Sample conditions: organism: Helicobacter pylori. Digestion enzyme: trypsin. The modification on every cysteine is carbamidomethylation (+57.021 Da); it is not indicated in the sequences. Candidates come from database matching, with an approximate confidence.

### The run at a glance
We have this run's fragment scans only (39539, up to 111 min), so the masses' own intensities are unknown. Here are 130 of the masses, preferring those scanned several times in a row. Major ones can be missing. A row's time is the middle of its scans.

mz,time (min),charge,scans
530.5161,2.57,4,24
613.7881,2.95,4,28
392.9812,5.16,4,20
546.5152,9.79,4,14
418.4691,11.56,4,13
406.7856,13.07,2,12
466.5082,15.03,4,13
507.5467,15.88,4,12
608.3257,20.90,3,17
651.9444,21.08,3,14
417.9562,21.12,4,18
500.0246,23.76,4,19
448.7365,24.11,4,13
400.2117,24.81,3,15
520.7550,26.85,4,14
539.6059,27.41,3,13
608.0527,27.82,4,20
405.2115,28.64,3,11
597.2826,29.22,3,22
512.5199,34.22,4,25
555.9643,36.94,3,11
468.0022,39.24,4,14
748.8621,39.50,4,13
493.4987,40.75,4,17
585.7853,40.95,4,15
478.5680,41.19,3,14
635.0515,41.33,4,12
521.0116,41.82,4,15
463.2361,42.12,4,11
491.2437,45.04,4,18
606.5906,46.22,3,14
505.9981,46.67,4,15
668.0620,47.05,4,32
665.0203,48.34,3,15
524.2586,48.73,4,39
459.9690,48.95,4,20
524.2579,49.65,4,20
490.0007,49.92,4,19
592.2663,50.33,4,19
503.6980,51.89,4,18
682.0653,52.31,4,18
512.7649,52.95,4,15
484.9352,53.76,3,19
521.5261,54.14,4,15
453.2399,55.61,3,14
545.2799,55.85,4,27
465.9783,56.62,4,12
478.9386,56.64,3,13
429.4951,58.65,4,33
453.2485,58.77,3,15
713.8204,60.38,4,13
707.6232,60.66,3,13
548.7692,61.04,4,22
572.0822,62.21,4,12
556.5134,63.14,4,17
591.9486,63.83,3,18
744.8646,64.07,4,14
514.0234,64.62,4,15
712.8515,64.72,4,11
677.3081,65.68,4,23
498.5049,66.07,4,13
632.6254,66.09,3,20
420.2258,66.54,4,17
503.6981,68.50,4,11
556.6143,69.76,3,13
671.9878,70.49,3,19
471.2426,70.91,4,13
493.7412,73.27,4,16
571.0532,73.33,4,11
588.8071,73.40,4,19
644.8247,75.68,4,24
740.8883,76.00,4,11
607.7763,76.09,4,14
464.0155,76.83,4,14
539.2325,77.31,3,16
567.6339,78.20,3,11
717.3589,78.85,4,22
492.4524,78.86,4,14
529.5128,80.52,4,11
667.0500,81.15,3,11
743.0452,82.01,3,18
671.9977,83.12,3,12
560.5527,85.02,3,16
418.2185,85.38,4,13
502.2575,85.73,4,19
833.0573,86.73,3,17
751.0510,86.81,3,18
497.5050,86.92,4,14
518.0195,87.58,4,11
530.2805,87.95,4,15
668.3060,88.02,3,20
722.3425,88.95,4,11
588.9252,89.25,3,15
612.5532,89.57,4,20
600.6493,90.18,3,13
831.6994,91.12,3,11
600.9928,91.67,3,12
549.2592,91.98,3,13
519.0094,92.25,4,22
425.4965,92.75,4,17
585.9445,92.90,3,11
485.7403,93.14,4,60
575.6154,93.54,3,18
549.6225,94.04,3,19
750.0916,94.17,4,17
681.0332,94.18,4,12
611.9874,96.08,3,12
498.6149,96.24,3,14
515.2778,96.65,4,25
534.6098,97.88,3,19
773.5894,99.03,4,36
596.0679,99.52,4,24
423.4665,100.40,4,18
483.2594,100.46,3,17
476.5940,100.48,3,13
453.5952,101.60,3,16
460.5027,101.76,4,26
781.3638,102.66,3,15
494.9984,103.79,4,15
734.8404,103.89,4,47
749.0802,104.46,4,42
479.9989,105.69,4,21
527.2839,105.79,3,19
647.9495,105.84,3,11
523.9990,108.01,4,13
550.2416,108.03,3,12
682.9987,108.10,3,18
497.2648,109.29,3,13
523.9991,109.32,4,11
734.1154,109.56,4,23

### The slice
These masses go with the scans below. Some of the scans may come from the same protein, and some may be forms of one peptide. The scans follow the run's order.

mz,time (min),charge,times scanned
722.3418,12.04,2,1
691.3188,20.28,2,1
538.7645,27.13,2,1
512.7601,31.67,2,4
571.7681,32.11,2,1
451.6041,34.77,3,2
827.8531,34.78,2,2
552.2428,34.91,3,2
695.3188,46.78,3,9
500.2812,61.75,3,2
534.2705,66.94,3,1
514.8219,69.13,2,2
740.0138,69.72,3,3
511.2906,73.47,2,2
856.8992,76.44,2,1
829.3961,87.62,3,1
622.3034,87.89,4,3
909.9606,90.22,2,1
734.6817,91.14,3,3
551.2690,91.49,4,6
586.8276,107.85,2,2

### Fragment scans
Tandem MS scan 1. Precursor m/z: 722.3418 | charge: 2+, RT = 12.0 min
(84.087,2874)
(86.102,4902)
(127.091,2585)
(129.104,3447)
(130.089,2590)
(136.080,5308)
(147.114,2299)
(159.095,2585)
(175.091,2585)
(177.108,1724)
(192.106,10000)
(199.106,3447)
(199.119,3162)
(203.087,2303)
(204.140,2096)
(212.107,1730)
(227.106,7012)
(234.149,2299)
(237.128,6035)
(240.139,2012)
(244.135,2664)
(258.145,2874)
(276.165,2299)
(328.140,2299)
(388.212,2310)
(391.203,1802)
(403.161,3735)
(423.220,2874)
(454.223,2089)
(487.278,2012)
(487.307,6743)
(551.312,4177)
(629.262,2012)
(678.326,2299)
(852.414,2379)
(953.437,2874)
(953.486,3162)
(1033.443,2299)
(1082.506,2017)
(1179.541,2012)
Putative IDs:
* YTPETWDKFEK, 0.99
Source protein: 5'-nucleotidase, lipoprotein e(P4) family (HGK51_06145, A0ABD7CDB6)
Explained peaks: 237.128 [a2+], 136.080 [a1+], 551.312 [y4+], 403.161 [int. TWD], 129.104 [y1-H2O+], 953.486 [y7+], 258.145 [y2-H2O+], 423.220 [y3+], 130.089 [y1-NH3+], 852.414 [y6+], 147.114 [y1+], 276.165 [y2+], 1082.506 [y8+], 1179.541 [y9+]

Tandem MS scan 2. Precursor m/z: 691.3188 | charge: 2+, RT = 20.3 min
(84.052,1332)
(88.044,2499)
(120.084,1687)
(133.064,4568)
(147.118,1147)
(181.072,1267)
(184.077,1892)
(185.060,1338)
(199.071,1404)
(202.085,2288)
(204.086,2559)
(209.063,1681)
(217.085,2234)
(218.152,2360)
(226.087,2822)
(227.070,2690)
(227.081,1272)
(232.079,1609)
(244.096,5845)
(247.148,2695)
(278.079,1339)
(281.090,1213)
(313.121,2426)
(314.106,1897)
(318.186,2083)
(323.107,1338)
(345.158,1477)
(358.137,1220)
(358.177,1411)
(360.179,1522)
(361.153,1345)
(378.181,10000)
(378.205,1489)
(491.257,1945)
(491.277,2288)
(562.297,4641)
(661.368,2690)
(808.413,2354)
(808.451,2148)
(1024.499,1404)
Putative IDs:
* DQNSEFVALCAK, 0.99
Source protein: Ribosome-binding ATPase YchF (ychF, A0AAE7P4H9)
Explained peaks: 378.181 [y3+], 244.096 [b2+], 562.297 [y5+], 226.087 [b2-H2O+], 247.148 [int. FV], 227.070 [b2-NH3+], 661.368 [y6+], 218.152 [y2+], 202.085 [int. NS], 217.085 [int. SE], 808.451 [y7+], 318.186 [int. FVA], 491.257 [y4+], 232.079 [int. CA], 345.158 [int. ALC], 199.071 [int. SE-H2O], 1024.499 [y9+], 361.153 [y3-NH3+], 358.137 [b3+], 147.118 [y1+]

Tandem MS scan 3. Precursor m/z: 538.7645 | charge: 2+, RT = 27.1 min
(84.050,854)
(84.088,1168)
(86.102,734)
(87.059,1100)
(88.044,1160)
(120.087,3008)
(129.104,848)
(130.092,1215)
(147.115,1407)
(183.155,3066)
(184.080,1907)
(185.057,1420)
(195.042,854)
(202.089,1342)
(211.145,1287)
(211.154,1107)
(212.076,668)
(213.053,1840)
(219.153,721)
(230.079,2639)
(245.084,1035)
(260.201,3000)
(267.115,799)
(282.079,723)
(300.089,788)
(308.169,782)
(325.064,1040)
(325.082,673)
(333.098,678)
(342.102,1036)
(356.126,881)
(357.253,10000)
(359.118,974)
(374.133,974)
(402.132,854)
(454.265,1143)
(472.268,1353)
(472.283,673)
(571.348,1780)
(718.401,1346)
Putative IDs:
* NDEFVDPLK, 0.99
Source protein: Formyltetrahydrofolate deformylase (purU, A0A238GWF1)
Explained peaks: 357.253 [y3+], 183.155 [int. PL-CO], 260.201 [y2+], 230.079 [b2+], 213.053 [b2-NH3+], 571.348 [y5+], 147.115 [y1+], 718.401 [y6+], 202.089 [a2+], 211.145 [int. PL], 130.092 [y1-NH3+], 454.265 [y4-H2O+], 87.059 [a1+], 342.102 [b3-NH3+], 245.084 [int. DE], 359.118 [b3+], 129.104 [y1-H2O+], 472.283 [y4+], 212.076 [b2-H2O+]

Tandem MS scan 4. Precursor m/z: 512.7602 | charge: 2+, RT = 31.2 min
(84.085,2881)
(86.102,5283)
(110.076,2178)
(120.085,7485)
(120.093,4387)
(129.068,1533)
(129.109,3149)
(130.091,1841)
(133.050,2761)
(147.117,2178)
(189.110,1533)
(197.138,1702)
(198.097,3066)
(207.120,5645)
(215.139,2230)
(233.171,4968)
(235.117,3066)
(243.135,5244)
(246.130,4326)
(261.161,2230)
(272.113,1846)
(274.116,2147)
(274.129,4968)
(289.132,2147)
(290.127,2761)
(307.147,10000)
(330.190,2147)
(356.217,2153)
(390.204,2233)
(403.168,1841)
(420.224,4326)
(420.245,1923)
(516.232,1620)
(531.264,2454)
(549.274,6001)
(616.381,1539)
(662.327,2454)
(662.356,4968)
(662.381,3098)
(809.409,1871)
Putative IDs:
* AGSFLELCK, 0.99
Source protein: Uroporphyrinogen decarboxylase (hemE, O25325)
Explained peaks: 307.147 [y2+], 549.274 [y4+], 662.356 [y5+], 420.224 [y3+], 290.127 [y2-NH3+], 531.264 [y4-H2O+], 390.204 [int. FLE], 147.117 [y1+], 356.217 [int. LEL], 289.132 [y2-H2O+], 809.409 [y6+], 130.091 [y1-NH3+], 403.168 [int. ELC], 129.068 [b2+]

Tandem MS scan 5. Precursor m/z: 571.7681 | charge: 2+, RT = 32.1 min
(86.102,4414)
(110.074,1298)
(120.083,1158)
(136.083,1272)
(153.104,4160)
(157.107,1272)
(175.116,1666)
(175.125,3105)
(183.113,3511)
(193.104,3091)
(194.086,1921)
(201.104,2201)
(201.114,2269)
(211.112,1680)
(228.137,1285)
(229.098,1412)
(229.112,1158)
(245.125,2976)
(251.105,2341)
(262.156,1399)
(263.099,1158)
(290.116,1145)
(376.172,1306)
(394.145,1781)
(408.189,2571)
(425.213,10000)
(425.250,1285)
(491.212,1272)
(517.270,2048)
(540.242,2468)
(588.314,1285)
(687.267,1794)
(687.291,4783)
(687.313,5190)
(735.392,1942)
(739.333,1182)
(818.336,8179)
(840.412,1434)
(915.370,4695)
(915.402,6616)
Putative IDs:
* LNPMFDYSR, 0.99
Source protein: Pilus assembly protein PilN (HG562_01620, A0A0L0PYX6)
Explained peaks: 425.213 [y3+], 818.336 [y6+], 915.402 [y7+], 687.313 [y5+], 245.125 [y2-NH3+], 408.189 [y3-NH3+], 540.242 [y4+], 251.105 [int. YS], 201.104 [int. PM-CO], 394.145 [int. MFD], 211.112 [b2-NH3+], 175.116 [y1+], 229.098 [int. PM], 262.156 [y2+], 376.172 [int. PMF], 228.137 [b2+], 157.107 [y1-H2O+], 120.083 [F immonium], 263.099 [int. FD]

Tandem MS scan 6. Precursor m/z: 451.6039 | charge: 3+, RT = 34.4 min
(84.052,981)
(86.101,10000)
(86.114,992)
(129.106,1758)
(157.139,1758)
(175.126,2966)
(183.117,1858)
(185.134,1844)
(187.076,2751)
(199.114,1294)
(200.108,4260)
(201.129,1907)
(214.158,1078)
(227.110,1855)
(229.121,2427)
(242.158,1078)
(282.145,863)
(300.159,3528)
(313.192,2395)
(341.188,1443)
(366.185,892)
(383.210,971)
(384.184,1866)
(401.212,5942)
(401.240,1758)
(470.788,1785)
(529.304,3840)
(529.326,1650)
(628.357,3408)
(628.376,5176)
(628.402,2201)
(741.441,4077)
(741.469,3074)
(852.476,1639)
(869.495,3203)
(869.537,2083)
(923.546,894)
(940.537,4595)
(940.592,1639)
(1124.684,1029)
Putative IDs:
* LDALAQIVKPER, 0.99
Source protein: a variant or close relative of Ribosome-binding ATPase YchF (ychF, A0AAE7P4H9)
Explained peaks: 401.212 [y3+], 628.376 [y5+], 940.537 [y8+], 200.108 [int. AQ], 529.304 [y4+], 300.159 [b3+], 741.469 [y6+], 175.126 [y1+], 187.076 [int. DA], 229.121 [b2+], 313.192 [int. LAQ], 869.537 [y7+], 201.129 [a2+], 384.184 [y3-NH3+], 470.788 [y8++], 852.476 [y7-NH3+], 1124.684 [y10+], 383.210 [y3-H2O+], 923.546 [y8-NH3+], 282.145 [b3-H2O+]

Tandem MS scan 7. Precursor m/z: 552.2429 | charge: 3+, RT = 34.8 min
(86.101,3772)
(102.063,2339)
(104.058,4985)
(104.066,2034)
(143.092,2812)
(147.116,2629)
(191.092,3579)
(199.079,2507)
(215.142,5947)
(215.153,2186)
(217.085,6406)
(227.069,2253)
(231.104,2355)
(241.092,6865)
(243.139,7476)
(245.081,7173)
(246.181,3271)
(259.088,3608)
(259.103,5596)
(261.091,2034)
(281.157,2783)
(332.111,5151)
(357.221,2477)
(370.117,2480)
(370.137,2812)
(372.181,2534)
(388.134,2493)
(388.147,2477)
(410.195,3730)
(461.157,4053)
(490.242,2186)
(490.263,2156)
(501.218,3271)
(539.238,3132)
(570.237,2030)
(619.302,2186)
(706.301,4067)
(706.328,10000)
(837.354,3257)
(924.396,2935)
Putative IDs:
* LEEEMVSMSEDEVK, 0.99
Source protein: Ribosome-binding ATPase YchF (ychF, A0AAE7P4H9)
Explained peaks: 706.328 [y6+], 243.139 [b2+], 215.142 [a2+], 332.111 [int. SED], 461.157 [int. SEDE], 410.195 [y7-H2O++], 246.181 [y2+], 501.218 [b4+], 837.354 [y7+], 924.396 [y8+], 147.116 [y1+], 372.181 [b3+], 388.134 [int. EEE], 357.221 [y3-H2O+], 490.242 [y4+], 619.302 [y5+]

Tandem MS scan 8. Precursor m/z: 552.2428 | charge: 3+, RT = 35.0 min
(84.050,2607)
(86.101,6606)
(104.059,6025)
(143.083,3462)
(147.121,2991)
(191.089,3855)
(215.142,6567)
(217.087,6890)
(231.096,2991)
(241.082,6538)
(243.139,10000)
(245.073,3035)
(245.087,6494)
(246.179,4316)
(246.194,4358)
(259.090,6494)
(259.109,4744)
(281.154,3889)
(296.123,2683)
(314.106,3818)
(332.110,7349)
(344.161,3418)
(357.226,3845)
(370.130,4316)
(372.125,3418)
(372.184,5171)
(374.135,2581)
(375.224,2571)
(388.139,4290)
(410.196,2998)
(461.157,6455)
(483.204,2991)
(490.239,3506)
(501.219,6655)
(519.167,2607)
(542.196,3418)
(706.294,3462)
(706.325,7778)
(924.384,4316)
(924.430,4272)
Same precursor as scan 7 and at about the same time. The peaks in common include scan 7's b2+, b3+, b4+, y2+, y4+, y6+ and y8+.
Putative IDs:
* LEEEMVSMSEDEVK, 0.99
Source protein: Ribosome-binding ATPase YchF (ychF, A0AAE7P4H9)
Explained peaks: 243.139 [b2+], 706.325 [y6+], 332.110 [int. SED], 501.219 [b4+], 215.142 [a2+], 461.157 [int. SEDE], 372.184 [b3+], 246.179 [y2+], 370.130 [int. EEE-H2O], 924.384 [y8+], 388.139 [int. EEE], 357.226 [y3-H2O+], 490.239 [y4+], 410.196 [y7-H2O++], 483.204 [b4-H2O+], 519.167 [int. EEEM], 375.224 [y3+]

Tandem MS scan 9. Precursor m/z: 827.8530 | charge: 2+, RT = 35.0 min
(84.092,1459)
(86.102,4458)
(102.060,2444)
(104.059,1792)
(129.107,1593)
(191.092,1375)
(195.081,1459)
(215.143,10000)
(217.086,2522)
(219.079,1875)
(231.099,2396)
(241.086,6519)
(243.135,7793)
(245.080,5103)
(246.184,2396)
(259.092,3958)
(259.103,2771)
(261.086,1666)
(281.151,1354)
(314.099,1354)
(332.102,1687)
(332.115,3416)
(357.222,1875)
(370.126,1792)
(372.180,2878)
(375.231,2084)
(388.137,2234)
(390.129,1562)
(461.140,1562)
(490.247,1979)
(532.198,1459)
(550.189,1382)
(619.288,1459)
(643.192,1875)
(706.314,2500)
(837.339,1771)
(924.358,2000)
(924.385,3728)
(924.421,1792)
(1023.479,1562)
The same neutral mass as scan 8, in a different charge state and at about the same time. Recurring here: scan 8's b2+, b3+, y2+, y3+, y4+, y6+ and y8+.
Putative IDs:
* LEEEMVSMSEDEVK, 0.99
Source protein: Ribosome-binding ATPase YchF (ychF, A0AAE7P4H9)
Explained peaks: 215.143 [a2+], 243.135 [b2+], 924.385 [y8+], 372.180 [b3+], 706.314 [y6+], 246.184 [y2+], 388.137 [int. EEE], 375.231 [y3+], 490.247 [y4+], 357.222 [y3-H2O+], 370.126 [int. EEE-H2O], 837.339 [y7+], 390.129 [int. EEM], 1023.479 [y9+], 619.288 [y5+]

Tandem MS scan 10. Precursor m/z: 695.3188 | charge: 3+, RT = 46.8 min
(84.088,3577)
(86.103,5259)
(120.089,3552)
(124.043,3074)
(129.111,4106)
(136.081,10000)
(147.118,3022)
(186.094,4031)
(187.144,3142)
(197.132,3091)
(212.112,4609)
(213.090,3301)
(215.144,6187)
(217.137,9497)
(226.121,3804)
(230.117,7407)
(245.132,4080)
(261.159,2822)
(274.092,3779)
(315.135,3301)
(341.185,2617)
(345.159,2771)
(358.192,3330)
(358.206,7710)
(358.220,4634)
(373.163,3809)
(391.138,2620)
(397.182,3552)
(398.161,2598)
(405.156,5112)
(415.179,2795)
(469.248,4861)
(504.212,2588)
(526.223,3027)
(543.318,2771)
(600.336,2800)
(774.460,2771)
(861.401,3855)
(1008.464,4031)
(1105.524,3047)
Putative IDs:
* TQNAESANYPFCTIEPNK, 0.98
Source protein: Ribosome-binding ATPase YchF (ychF, A0AAE7P4H9)
Explained peaks: 358.206 [y3+], 230.117 [b2+], 405.156 [int. PFC], 469.248 [y4-H2O+], 1008.464 [y8+], 861.401 [y7+], 397.182 [b4-H2O+], 213.090 [b2-NH3+], 1105.524 [y9+], 526.223 [b5-H2O+], 147.118 [y1+], 261.159 [y2+], 600.336 [y5+], 415.179 [b4+], 341.185 [y3-NH3+], 398.161 [b4-NH3+], 504.212 [int. CTIE]

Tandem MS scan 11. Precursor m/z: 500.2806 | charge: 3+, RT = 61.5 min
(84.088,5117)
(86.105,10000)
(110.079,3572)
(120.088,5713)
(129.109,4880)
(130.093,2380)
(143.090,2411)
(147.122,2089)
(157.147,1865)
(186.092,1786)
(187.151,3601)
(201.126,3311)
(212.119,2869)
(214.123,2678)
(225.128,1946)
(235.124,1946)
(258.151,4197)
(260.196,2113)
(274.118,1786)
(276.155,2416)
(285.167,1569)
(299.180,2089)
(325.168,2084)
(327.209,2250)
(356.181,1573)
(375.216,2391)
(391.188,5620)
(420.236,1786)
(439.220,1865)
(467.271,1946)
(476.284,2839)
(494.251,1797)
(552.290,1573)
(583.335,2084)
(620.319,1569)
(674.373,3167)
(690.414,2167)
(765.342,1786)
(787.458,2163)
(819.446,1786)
Putative IDs:
* KGPHFLETITDLK, 0.90
Source protein: Uroporphyrinogen decarboxylase (hemE, O25325)
Explained peaks: 476.284 [y4+], 375.216 [y3+], 690.414 [y6+], 260.196 [y2+], 420.236 [b4+], 819.446 [y7+], 620.319 [b11++]

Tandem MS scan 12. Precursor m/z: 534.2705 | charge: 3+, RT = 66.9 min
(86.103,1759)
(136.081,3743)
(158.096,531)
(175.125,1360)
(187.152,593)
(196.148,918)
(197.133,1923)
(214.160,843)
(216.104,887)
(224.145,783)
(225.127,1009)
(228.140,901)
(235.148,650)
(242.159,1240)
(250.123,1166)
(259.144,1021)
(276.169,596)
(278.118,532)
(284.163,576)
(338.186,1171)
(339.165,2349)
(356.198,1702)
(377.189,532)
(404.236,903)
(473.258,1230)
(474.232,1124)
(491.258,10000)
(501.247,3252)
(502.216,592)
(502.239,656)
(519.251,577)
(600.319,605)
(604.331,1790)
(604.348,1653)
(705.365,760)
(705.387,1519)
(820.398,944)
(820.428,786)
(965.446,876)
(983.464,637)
Putative IDs:
* QLNYVYDTISQTR, 0.99
Source protein: Uroporphyrinogen decarboxylase (hemE, O25325)
Explained peaks: 491.258 [y4+], 501.247 [b4-H2O+], 339.165 [b3-NH3+], 356.198 [b3+], 604.348 [y5+], 705.387 [y6+], 175.125 [y1+], 242.159 [b2+], 473.258 [y4-H2O+], 338.186 [b3-H2O+], 250.123 [int. NY-CO], 474.232 [y4-NH3+], 259.144 [y2-NH3+], 225.127 [b2-NH3+], 404.236 [y3+], 228.140 [int. LN], 216.104 [int. SQ], 965.446 [y8-H2O+], 214.160 [a2+], 820.428 [y7+], 224.145 [b2-H2O+], 502.239 [b4-NH3+], 983.464 [y8+], 600.319 [b5-H2O+], 276.169 [y2+], 519.251 [b4+], 278.118 [int. NY], 377.189 [int. NYV], 158.096 [y1-NH3+]

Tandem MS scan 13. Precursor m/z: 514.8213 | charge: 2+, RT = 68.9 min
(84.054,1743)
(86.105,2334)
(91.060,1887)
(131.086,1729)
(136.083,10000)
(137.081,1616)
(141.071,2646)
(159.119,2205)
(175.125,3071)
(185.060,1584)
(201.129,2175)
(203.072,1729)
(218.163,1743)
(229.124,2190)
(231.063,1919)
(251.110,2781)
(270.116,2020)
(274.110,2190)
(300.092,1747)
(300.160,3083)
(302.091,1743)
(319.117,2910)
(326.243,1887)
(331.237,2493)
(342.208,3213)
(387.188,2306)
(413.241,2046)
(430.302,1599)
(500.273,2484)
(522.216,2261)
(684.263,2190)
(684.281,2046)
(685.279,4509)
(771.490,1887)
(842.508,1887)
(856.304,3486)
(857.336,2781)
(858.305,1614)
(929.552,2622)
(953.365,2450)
Putative IDs:
* VSADLLVLAK, 0.90
Source protein: Formyltetrahydrofolate deformylase (purU, A0A238GWF1)
Explained peaks: 929.552 [y9+], 331.237 [y3+], 201.129 [y2-NH3+], 413.241 [y8-NH3++], 771.490 [y7+], 842.508 [y8+], 430.302 [y4+]

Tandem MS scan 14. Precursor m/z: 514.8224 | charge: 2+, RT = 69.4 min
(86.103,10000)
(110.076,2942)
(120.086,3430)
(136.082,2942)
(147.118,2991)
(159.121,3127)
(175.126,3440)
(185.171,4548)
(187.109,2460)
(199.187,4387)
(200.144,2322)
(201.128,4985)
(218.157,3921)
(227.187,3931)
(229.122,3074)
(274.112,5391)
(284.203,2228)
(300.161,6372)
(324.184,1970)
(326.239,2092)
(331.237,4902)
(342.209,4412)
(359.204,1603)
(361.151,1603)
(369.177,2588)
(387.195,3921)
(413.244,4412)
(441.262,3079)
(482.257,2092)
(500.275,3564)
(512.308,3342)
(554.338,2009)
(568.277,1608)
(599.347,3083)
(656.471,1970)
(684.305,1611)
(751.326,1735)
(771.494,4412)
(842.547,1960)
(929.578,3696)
Putative IDs:
* VSADLLVLAK, 0.99
Source protein: Formyltetrahydrofolate deformylase (purU, A0A238GWF1)
Explained peaks: 300.161 [int. ADL], 201.128 [y2-NH3+], 331.237 [y3+], 342.209 [int. DLL], 413.244 [int. ADLL], 771.494 [y7+], 218.157 [y2+], 387.195 [int. SADL], 929.578 [y9+], 159.121 [a2+], 599.347 [b6+], 147.118 [y1+], 187.109 [b2+], 200.144 [y2-H2O+], 284.203 [int. VLA], 656.471 [y6+], 842.547 [y8+]

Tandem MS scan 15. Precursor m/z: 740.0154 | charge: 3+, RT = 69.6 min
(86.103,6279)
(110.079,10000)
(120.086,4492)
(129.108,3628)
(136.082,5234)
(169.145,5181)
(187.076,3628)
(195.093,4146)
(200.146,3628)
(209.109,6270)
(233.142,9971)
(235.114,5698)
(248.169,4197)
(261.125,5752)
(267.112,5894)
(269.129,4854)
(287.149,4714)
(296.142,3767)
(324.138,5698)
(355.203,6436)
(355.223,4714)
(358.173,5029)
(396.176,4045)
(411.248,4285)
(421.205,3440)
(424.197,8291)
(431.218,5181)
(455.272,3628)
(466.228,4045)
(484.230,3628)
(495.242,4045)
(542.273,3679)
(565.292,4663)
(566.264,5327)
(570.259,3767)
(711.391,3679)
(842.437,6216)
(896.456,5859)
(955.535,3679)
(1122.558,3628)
Putative IDs:
* M(+15.99)IYAANVGEEDLNALNEHAK, 0.90
Source protein: Ribosome-binding ATPase YchF (ychF, A0AAE7P4H9)
Explained peaks: 424.197 [b3+], 355.203 [y3+], 896.456 [y8+], 261.125 [b2+], 566.264 [b5+], 466.228 [y4-H2O+], 495.242 [b4+], 711.391 [y6+]

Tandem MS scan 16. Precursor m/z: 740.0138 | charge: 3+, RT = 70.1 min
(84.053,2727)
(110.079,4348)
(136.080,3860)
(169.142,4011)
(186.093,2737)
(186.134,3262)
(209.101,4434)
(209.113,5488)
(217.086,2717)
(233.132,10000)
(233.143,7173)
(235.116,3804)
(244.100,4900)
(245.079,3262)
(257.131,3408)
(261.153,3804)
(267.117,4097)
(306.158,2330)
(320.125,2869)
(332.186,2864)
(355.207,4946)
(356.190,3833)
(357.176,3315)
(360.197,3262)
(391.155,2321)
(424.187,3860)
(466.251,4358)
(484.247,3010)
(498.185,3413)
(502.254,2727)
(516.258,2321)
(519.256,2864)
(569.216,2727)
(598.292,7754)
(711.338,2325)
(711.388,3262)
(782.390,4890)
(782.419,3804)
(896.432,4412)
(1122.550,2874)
Putative IDs:
* M(+15.99)IYAANVGEEDLNALNEHAK, 0.90
Source protein: Ribosome-binding ATPase YchF (ychF, A0AAE7P4H9)
Explained peaks: 233.132 [a2+], 598.292 [y5+], 355.207 [y3+], 424.187 [b3+], 356.190 [y6++], 782.419 [y7+], 357.176 [int. LNE], 484.247 [y4+], 711.338 [y13-H2O++]

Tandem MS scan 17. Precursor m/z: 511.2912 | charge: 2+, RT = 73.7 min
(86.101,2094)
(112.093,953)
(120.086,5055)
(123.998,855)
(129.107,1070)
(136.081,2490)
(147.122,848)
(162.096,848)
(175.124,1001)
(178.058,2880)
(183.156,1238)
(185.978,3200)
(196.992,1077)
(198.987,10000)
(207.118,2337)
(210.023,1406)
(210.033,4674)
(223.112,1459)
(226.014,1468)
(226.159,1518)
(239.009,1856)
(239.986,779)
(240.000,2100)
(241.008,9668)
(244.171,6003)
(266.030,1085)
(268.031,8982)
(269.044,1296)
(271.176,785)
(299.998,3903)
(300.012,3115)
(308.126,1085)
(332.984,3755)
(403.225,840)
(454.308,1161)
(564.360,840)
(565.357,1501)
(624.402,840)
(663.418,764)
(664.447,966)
Putative IDs:
* FSYGIPIPK, 0.90
Source protein: Signal peptidase I (lepB, O25300)
Explained peaks: 244.171 [y2+], 207.118 [a2+], 226.159 [y2-H2O+], 454.308 [y4+], 624.402 [y6+]

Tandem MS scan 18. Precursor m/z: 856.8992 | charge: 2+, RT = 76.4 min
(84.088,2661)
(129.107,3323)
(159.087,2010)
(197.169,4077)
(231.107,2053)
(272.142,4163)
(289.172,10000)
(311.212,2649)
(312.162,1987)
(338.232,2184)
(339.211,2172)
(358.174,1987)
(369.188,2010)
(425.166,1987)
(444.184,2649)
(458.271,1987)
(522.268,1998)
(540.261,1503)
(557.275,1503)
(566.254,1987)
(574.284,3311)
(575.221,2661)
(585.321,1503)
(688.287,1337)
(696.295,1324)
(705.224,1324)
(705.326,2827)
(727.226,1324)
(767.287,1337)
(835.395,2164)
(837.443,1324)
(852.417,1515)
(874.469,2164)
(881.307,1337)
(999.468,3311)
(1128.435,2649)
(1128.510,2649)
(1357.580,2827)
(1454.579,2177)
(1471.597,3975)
Putative IDs:
* KINNDEFFMIGDNR, 0.99
Source protein: a variant or close relative of Signal peptidase I (lepB, O25300)
Explained peaks: 289.172 [y2+], 272.142 [y2-NH3+], 1471.597 [y12+], 574.284 [y5+], 999.468 [y8+], 705.326 [y6+], 1357.580 [y11+], 444.184 [y4-NH3+], 1128.510 [y9+], 1454.579 [y12-NH3+], 339.211 [b3-NH3+], 835.395 [y7-NH3+], 852.417 [y7+], 557.275 [y5-NH3+], 585.321 [b5+], 688.287 [y6-NH3+]

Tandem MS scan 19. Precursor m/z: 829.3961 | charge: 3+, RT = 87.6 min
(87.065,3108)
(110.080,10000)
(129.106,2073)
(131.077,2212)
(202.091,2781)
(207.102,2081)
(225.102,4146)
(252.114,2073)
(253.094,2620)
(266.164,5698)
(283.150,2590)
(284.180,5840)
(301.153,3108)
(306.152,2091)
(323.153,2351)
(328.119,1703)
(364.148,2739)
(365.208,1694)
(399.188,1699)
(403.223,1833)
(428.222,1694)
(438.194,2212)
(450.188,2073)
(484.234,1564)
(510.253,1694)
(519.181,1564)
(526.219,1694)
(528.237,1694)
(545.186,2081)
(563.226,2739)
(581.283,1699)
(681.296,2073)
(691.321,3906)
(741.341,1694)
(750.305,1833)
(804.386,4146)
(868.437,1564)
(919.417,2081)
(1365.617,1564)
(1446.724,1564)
Putative IDs:
* VSNLSAMLSHNESVNVIYEDHK, 0.90
Source protein: DUF342 domain-containing protein (F7218_07645, A0A7K1P1X4)
Explained peaks: 284.180 [y2+], 266.164 [y2-H2O+], 804.386 [y6+], 691.321 [y5+], 301.153 [b3+], 283.150 [b3-H2O+], 129.106 [y1-H2O+], 399.188 [y3+], 510.253 [y4-H2O+], 528.237 [y4+], 484.234 [b5-NH3+], 1446.724 [y12+]

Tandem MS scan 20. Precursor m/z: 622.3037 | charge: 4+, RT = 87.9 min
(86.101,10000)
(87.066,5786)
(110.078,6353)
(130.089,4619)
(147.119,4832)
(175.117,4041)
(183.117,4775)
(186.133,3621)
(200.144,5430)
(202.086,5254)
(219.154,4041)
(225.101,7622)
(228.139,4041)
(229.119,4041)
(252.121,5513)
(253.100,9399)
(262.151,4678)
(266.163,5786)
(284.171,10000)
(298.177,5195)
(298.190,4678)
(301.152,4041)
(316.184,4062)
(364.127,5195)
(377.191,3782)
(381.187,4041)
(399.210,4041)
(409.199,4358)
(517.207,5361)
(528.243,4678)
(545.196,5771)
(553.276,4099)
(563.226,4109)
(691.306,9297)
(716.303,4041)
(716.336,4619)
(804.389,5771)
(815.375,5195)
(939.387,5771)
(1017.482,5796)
Same neutral mass as scan 19, at another charge and at about the same time. The peaks in common include that scan's b3+, y4+, y5+ and y6+.
Putative IDs:
* VSNLSAMLSHNESVNVIYEDHK, 0.90
Source protein: DUF342 domain-containing protein (F7218_07645, A0A7K1P1X4)
Explained peaks: 284.171 [y2+], 691.306 [y5+], 266.163 [y2-H2O+], 545.196 [int. YEDH], 804.389 [y6+], 528.243 [y4+], 130.089 [y1-NH3+], 301.152 [b3+], 381.187 [y3-H2O+]

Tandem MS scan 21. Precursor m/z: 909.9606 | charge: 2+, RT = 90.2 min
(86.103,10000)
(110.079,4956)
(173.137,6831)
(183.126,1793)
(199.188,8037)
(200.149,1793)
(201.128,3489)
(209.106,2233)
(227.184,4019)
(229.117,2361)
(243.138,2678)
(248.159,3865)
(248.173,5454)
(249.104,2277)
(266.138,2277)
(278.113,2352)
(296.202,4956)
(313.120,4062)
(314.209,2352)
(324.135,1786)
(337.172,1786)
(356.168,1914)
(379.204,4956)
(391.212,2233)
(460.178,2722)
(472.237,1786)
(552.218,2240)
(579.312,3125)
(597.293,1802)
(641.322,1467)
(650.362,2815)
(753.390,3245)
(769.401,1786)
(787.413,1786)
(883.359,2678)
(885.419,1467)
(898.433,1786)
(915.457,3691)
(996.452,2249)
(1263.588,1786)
Putative IDs:
* LISIENSFQHASIMTK, 0.99
Source protein: DUF342 domain-containing protein (F7218_07645, A0A7K1P1X4)
Explained peaks: 199.188 [a2+], 296.202 [b3-H2O+], 379.204 [y3+], 227.184 [b2+], 248.159 [y2+], 915.457 [y8+], 753.390 [y13++], 579.312 [y5+], 650.362 [y6+], 314.209 [b3+], 769.401 [y7-H2O+], 787.413 [y7+], 898.433 [y8-NH3+], 1263.588 [y11+]

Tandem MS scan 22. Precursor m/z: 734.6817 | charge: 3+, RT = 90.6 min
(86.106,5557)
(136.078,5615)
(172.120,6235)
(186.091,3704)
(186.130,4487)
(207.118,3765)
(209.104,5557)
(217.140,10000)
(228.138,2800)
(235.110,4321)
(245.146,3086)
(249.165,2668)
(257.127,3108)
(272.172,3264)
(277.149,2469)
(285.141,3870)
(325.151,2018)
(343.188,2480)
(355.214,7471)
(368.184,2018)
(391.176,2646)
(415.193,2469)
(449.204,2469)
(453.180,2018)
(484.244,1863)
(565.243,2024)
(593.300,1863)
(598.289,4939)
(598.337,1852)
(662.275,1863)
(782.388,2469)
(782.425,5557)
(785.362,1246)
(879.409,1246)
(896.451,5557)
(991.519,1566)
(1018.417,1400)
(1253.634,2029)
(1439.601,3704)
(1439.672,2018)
Relative to scan 16, this peptide measures about 16.00 Da lighter. Recurring here: scan 16's y3+, y4+, y5+ and y7+.
Putative IDs:
* MIYAANVGEEDLNALNEHAK, 0.90
Source protein: Ribosome-binding ATPase YchF (ychF, A0AAE7P4H9)
Explained peaks: 217.140 [a2+], 355.214 [y3+], 136.078 [Y immonium], 782.425 [y7+], 896.451 [y8+], 598.289 [y5+], 257.127 [int. AAN], 1253.634 [y11+], 1439.672 [y13+], 484.244 [y4+], 991.519 [y9-H2O+], 879.409 [y8-NH3+]

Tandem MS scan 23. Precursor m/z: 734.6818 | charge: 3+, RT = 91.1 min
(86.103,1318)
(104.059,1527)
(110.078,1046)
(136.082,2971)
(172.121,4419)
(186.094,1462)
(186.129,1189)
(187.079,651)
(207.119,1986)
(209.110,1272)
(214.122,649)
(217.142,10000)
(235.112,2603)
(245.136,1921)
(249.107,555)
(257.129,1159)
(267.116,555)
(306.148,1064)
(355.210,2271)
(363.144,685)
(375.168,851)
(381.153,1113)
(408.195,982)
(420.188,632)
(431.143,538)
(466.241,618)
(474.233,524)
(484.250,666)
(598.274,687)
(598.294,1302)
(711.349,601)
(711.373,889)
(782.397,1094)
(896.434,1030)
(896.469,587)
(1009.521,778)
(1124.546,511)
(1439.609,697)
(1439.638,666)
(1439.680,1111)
The same precursor as scan 22. Shared peaks include that scan's y3+, y4+, y5+, y8+ and y13+.
Putative IDs:
* MIYAANVGEEDLNALNEHAK, 0.99
Source protein: Ribosome-binding ATPase YchF (ychF, A0AAE7P4H9)
Explained peaks: 217.142 [a2+], 355.210 [y3+], 245.136 [b2+], 598.294 [y5+], 257.129 [int. AAN], 381.153 [int. NEH], 1439.680 [y13+], 782.397 [y7+], 306.148 [int. YAA], 408.195 [b3+], 711.373 [y6+], 1009.521 [y9+], 363.144 [int. NEH-H2O], 484.250 [y4+], 214.122 [int. NV], 420.188 [int. YAAN], 466.241 [y4-H2O+], 711.349 [y13-H2O++], 896.469 [y8+], 431.143 [int. GEED], 1124.546 [y10+]

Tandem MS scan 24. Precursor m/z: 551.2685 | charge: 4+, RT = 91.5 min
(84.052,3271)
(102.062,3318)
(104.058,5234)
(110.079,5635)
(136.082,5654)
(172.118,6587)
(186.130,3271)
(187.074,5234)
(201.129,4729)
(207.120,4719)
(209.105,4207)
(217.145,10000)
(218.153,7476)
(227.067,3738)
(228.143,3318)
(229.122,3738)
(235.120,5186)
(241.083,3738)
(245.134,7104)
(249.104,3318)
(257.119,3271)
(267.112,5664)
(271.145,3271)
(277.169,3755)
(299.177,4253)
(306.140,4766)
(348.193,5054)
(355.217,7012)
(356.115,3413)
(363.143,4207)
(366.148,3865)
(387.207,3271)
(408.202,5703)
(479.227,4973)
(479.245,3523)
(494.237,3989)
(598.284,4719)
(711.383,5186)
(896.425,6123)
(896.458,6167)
The same neutral mass as scan 23, at another charge and at about the same time. The peaks in common include that scan's b2+, b3+, y3+, y5+, y6+ and y8+.
Putative IDs:
* MIYAANVGEEDLNALNEHAK, 0.90
Source protein: Ribosome-binding ATPase YchF (ychF, A0AAE7P4H9)
Explained peaks: 217.145 [a2+], 218.153 [y2+], 245.134 [b2+], 355.217 [y3+], 896.458 [y8+], 408.202 [b3+], 711.383 [y6+], 348.193 [int. IYA], 479.227 [b4+], 201.129 [y2-NH3+], 598.284 [y5+], 299.177 [int. LNA], 494.237 [int. LNEH], 271.145 [int. NVG]

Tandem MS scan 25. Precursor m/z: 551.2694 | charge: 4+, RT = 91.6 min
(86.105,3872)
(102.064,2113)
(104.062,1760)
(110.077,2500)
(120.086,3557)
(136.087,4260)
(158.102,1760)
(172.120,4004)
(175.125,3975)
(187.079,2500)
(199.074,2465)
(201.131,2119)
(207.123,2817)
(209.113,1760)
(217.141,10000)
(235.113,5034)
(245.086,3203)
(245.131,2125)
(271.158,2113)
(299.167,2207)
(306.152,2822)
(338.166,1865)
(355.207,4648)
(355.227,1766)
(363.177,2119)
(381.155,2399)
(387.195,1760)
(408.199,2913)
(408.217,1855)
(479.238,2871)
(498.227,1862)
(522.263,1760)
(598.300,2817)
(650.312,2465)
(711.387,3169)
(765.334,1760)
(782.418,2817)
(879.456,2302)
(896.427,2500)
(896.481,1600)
Same precursor as scan 24 and at about the same time. The peaks in common include that scan's b2+, b3+, b4+, y3+ and y6+.
Putative IDs:
* MIYAANVGEEDLNALNEHAK, 0.90
Source protein: Ribosome-binding ATPase YchF (ychF, A0AAE7P4H9)
Explained peaks: 217.141 [a2+], 355.207 [y3+], 711.387 [y6+], 408.199 [b3+], 479.238 [b4+], 306.152 [int. YAA], 598.300 [y5+], 782.418 [y7+], 381.155 [int. NEH], 879.456 [y8-NH3+], 245.131 [b2+], 201.131 [y2-NH3+], 896.481 [y8+]

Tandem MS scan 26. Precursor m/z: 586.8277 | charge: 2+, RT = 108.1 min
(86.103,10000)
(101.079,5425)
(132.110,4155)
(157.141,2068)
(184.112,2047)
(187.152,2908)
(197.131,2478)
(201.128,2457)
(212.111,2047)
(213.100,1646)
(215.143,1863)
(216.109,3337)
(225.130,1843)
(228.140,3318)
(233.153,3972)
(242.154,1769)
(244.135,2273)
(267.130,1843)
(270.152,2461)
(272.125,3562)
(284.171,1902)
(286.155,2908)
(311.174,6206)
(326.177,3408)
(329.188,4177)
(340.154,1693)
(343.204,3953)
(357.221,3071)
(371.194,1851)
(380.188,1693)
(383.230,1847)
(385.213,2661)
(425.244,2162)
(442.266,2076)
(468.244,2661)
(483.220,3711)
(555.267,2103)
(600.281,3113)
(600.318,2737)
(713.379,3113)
Putative IDs:
* ISQLDGVVQTL, 0.99
Source protein: DUF493 family protein (EGM89_00105, A0AB74KPB4)
Explained peaks: 311.174 [b3-H2O+], 329.188 [b3+], 233.153 [y2+], 343.204 [y3-H2O+], 272.125 [int. DGV], 713.379 [b7+], 385.213 [int. LDGV], 201.128 [b2+], 425.244 [b4-NH3+], 442.266 [b4+], 215.143 [y2-H2O+], 371.194 [int. DGVV]

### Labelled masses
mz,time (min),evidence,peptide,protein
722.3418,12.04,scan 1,YTPETWDKFEK,"5'-nucleotidase, lipoprotein e(P4) family (A0ABD7CDB6)"
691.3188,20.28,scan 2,DQNSEFVALCAK,ychF
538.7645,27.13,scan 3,NDEFVDPLK,purU
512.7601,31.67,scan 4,AGSFLELCK,hemE
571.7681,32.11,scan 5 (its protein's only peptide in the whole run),LNPMFDYSR,Pilus assembly protein PilN (A0A0L0PYX6) (rests on one peptide)
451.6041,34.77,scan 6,LDALAQIVKPER,a variant or close relative of ychF
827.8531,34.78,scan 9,LEEEMVSMSEDEVK,ychF
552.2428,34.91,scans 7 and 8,LEEEMVSMSEDEVK,ychF
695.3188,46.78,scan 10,TQNAESANYPFCTIEPNK,ychF
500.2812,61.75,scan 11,KGPHFLETITDLK,hemE
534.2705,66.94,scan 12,QLNYVYDTISQTR,hemE
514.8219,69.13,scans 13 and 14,VSADLLVLAK,purU
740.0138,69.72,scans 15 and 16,M(+15.99)IYAANVGEEDLNALNEHAK,ychF
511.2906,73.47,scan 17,FSYGIPIPK,lepB
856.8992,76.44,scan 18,KINNDEFFMIGDNR,a variant or close relative of lepB
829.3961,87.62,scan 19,VSNLSAMLSHNESVNVIYEDHK,DUF342 domain-containing protein (A0A7K1P1X4)
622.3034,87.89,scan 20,VSNLSAMLSHNESVNVIYEDHK,DUF342 domain-containing protein (A0A7K1P1X4)
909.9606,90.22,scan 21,LISIENSFQHASIMTK,DUF342 domain-containing protein (A0A7K1P1X4)
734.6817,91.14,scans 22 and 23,MIYAANVGEEDLNALNEHAK,ychF
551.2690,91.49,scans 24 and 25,MIYAANVGEEDLNALNEHAK,ychF
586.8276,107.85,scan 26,ISQLDGVVQTL,DUF493 family protein (A0AB74KPB4)

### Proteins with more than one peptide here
- Scans 2, 6, 7, 8, 9, 10, 15, 16, 22, 23, 24 and 25: 5 peptides of Ribosome-binding ATPase YchF (ychF, A0AAE7P4H9) or of its close relatives.
- Scans 3, 13 and 14: 2 peptides of Formyltetrahydrofolate deformylase (purU, A0A238GWF1). These scans cover residues 34-42 and 172-181 of its 293 residues.
- Scans 4, 11 and 12: 3 peptides of Uroporphyrinogen decarboxylase (hemE, O25325). These scans cover residues 37-45, 89-101 and 113-125 of its 339 residues.
- Scans 17 and 18: 2 peptides of Signal peptidase I (lepB, O25300) or of its close relatives.
- Scans 19, 20 and 21: 2 peptides of DUF342 domain-containing protein (F7218_07645, A0A7K1P1X4). These scans cover residues 549-564 and 582-603 of its 614 residues.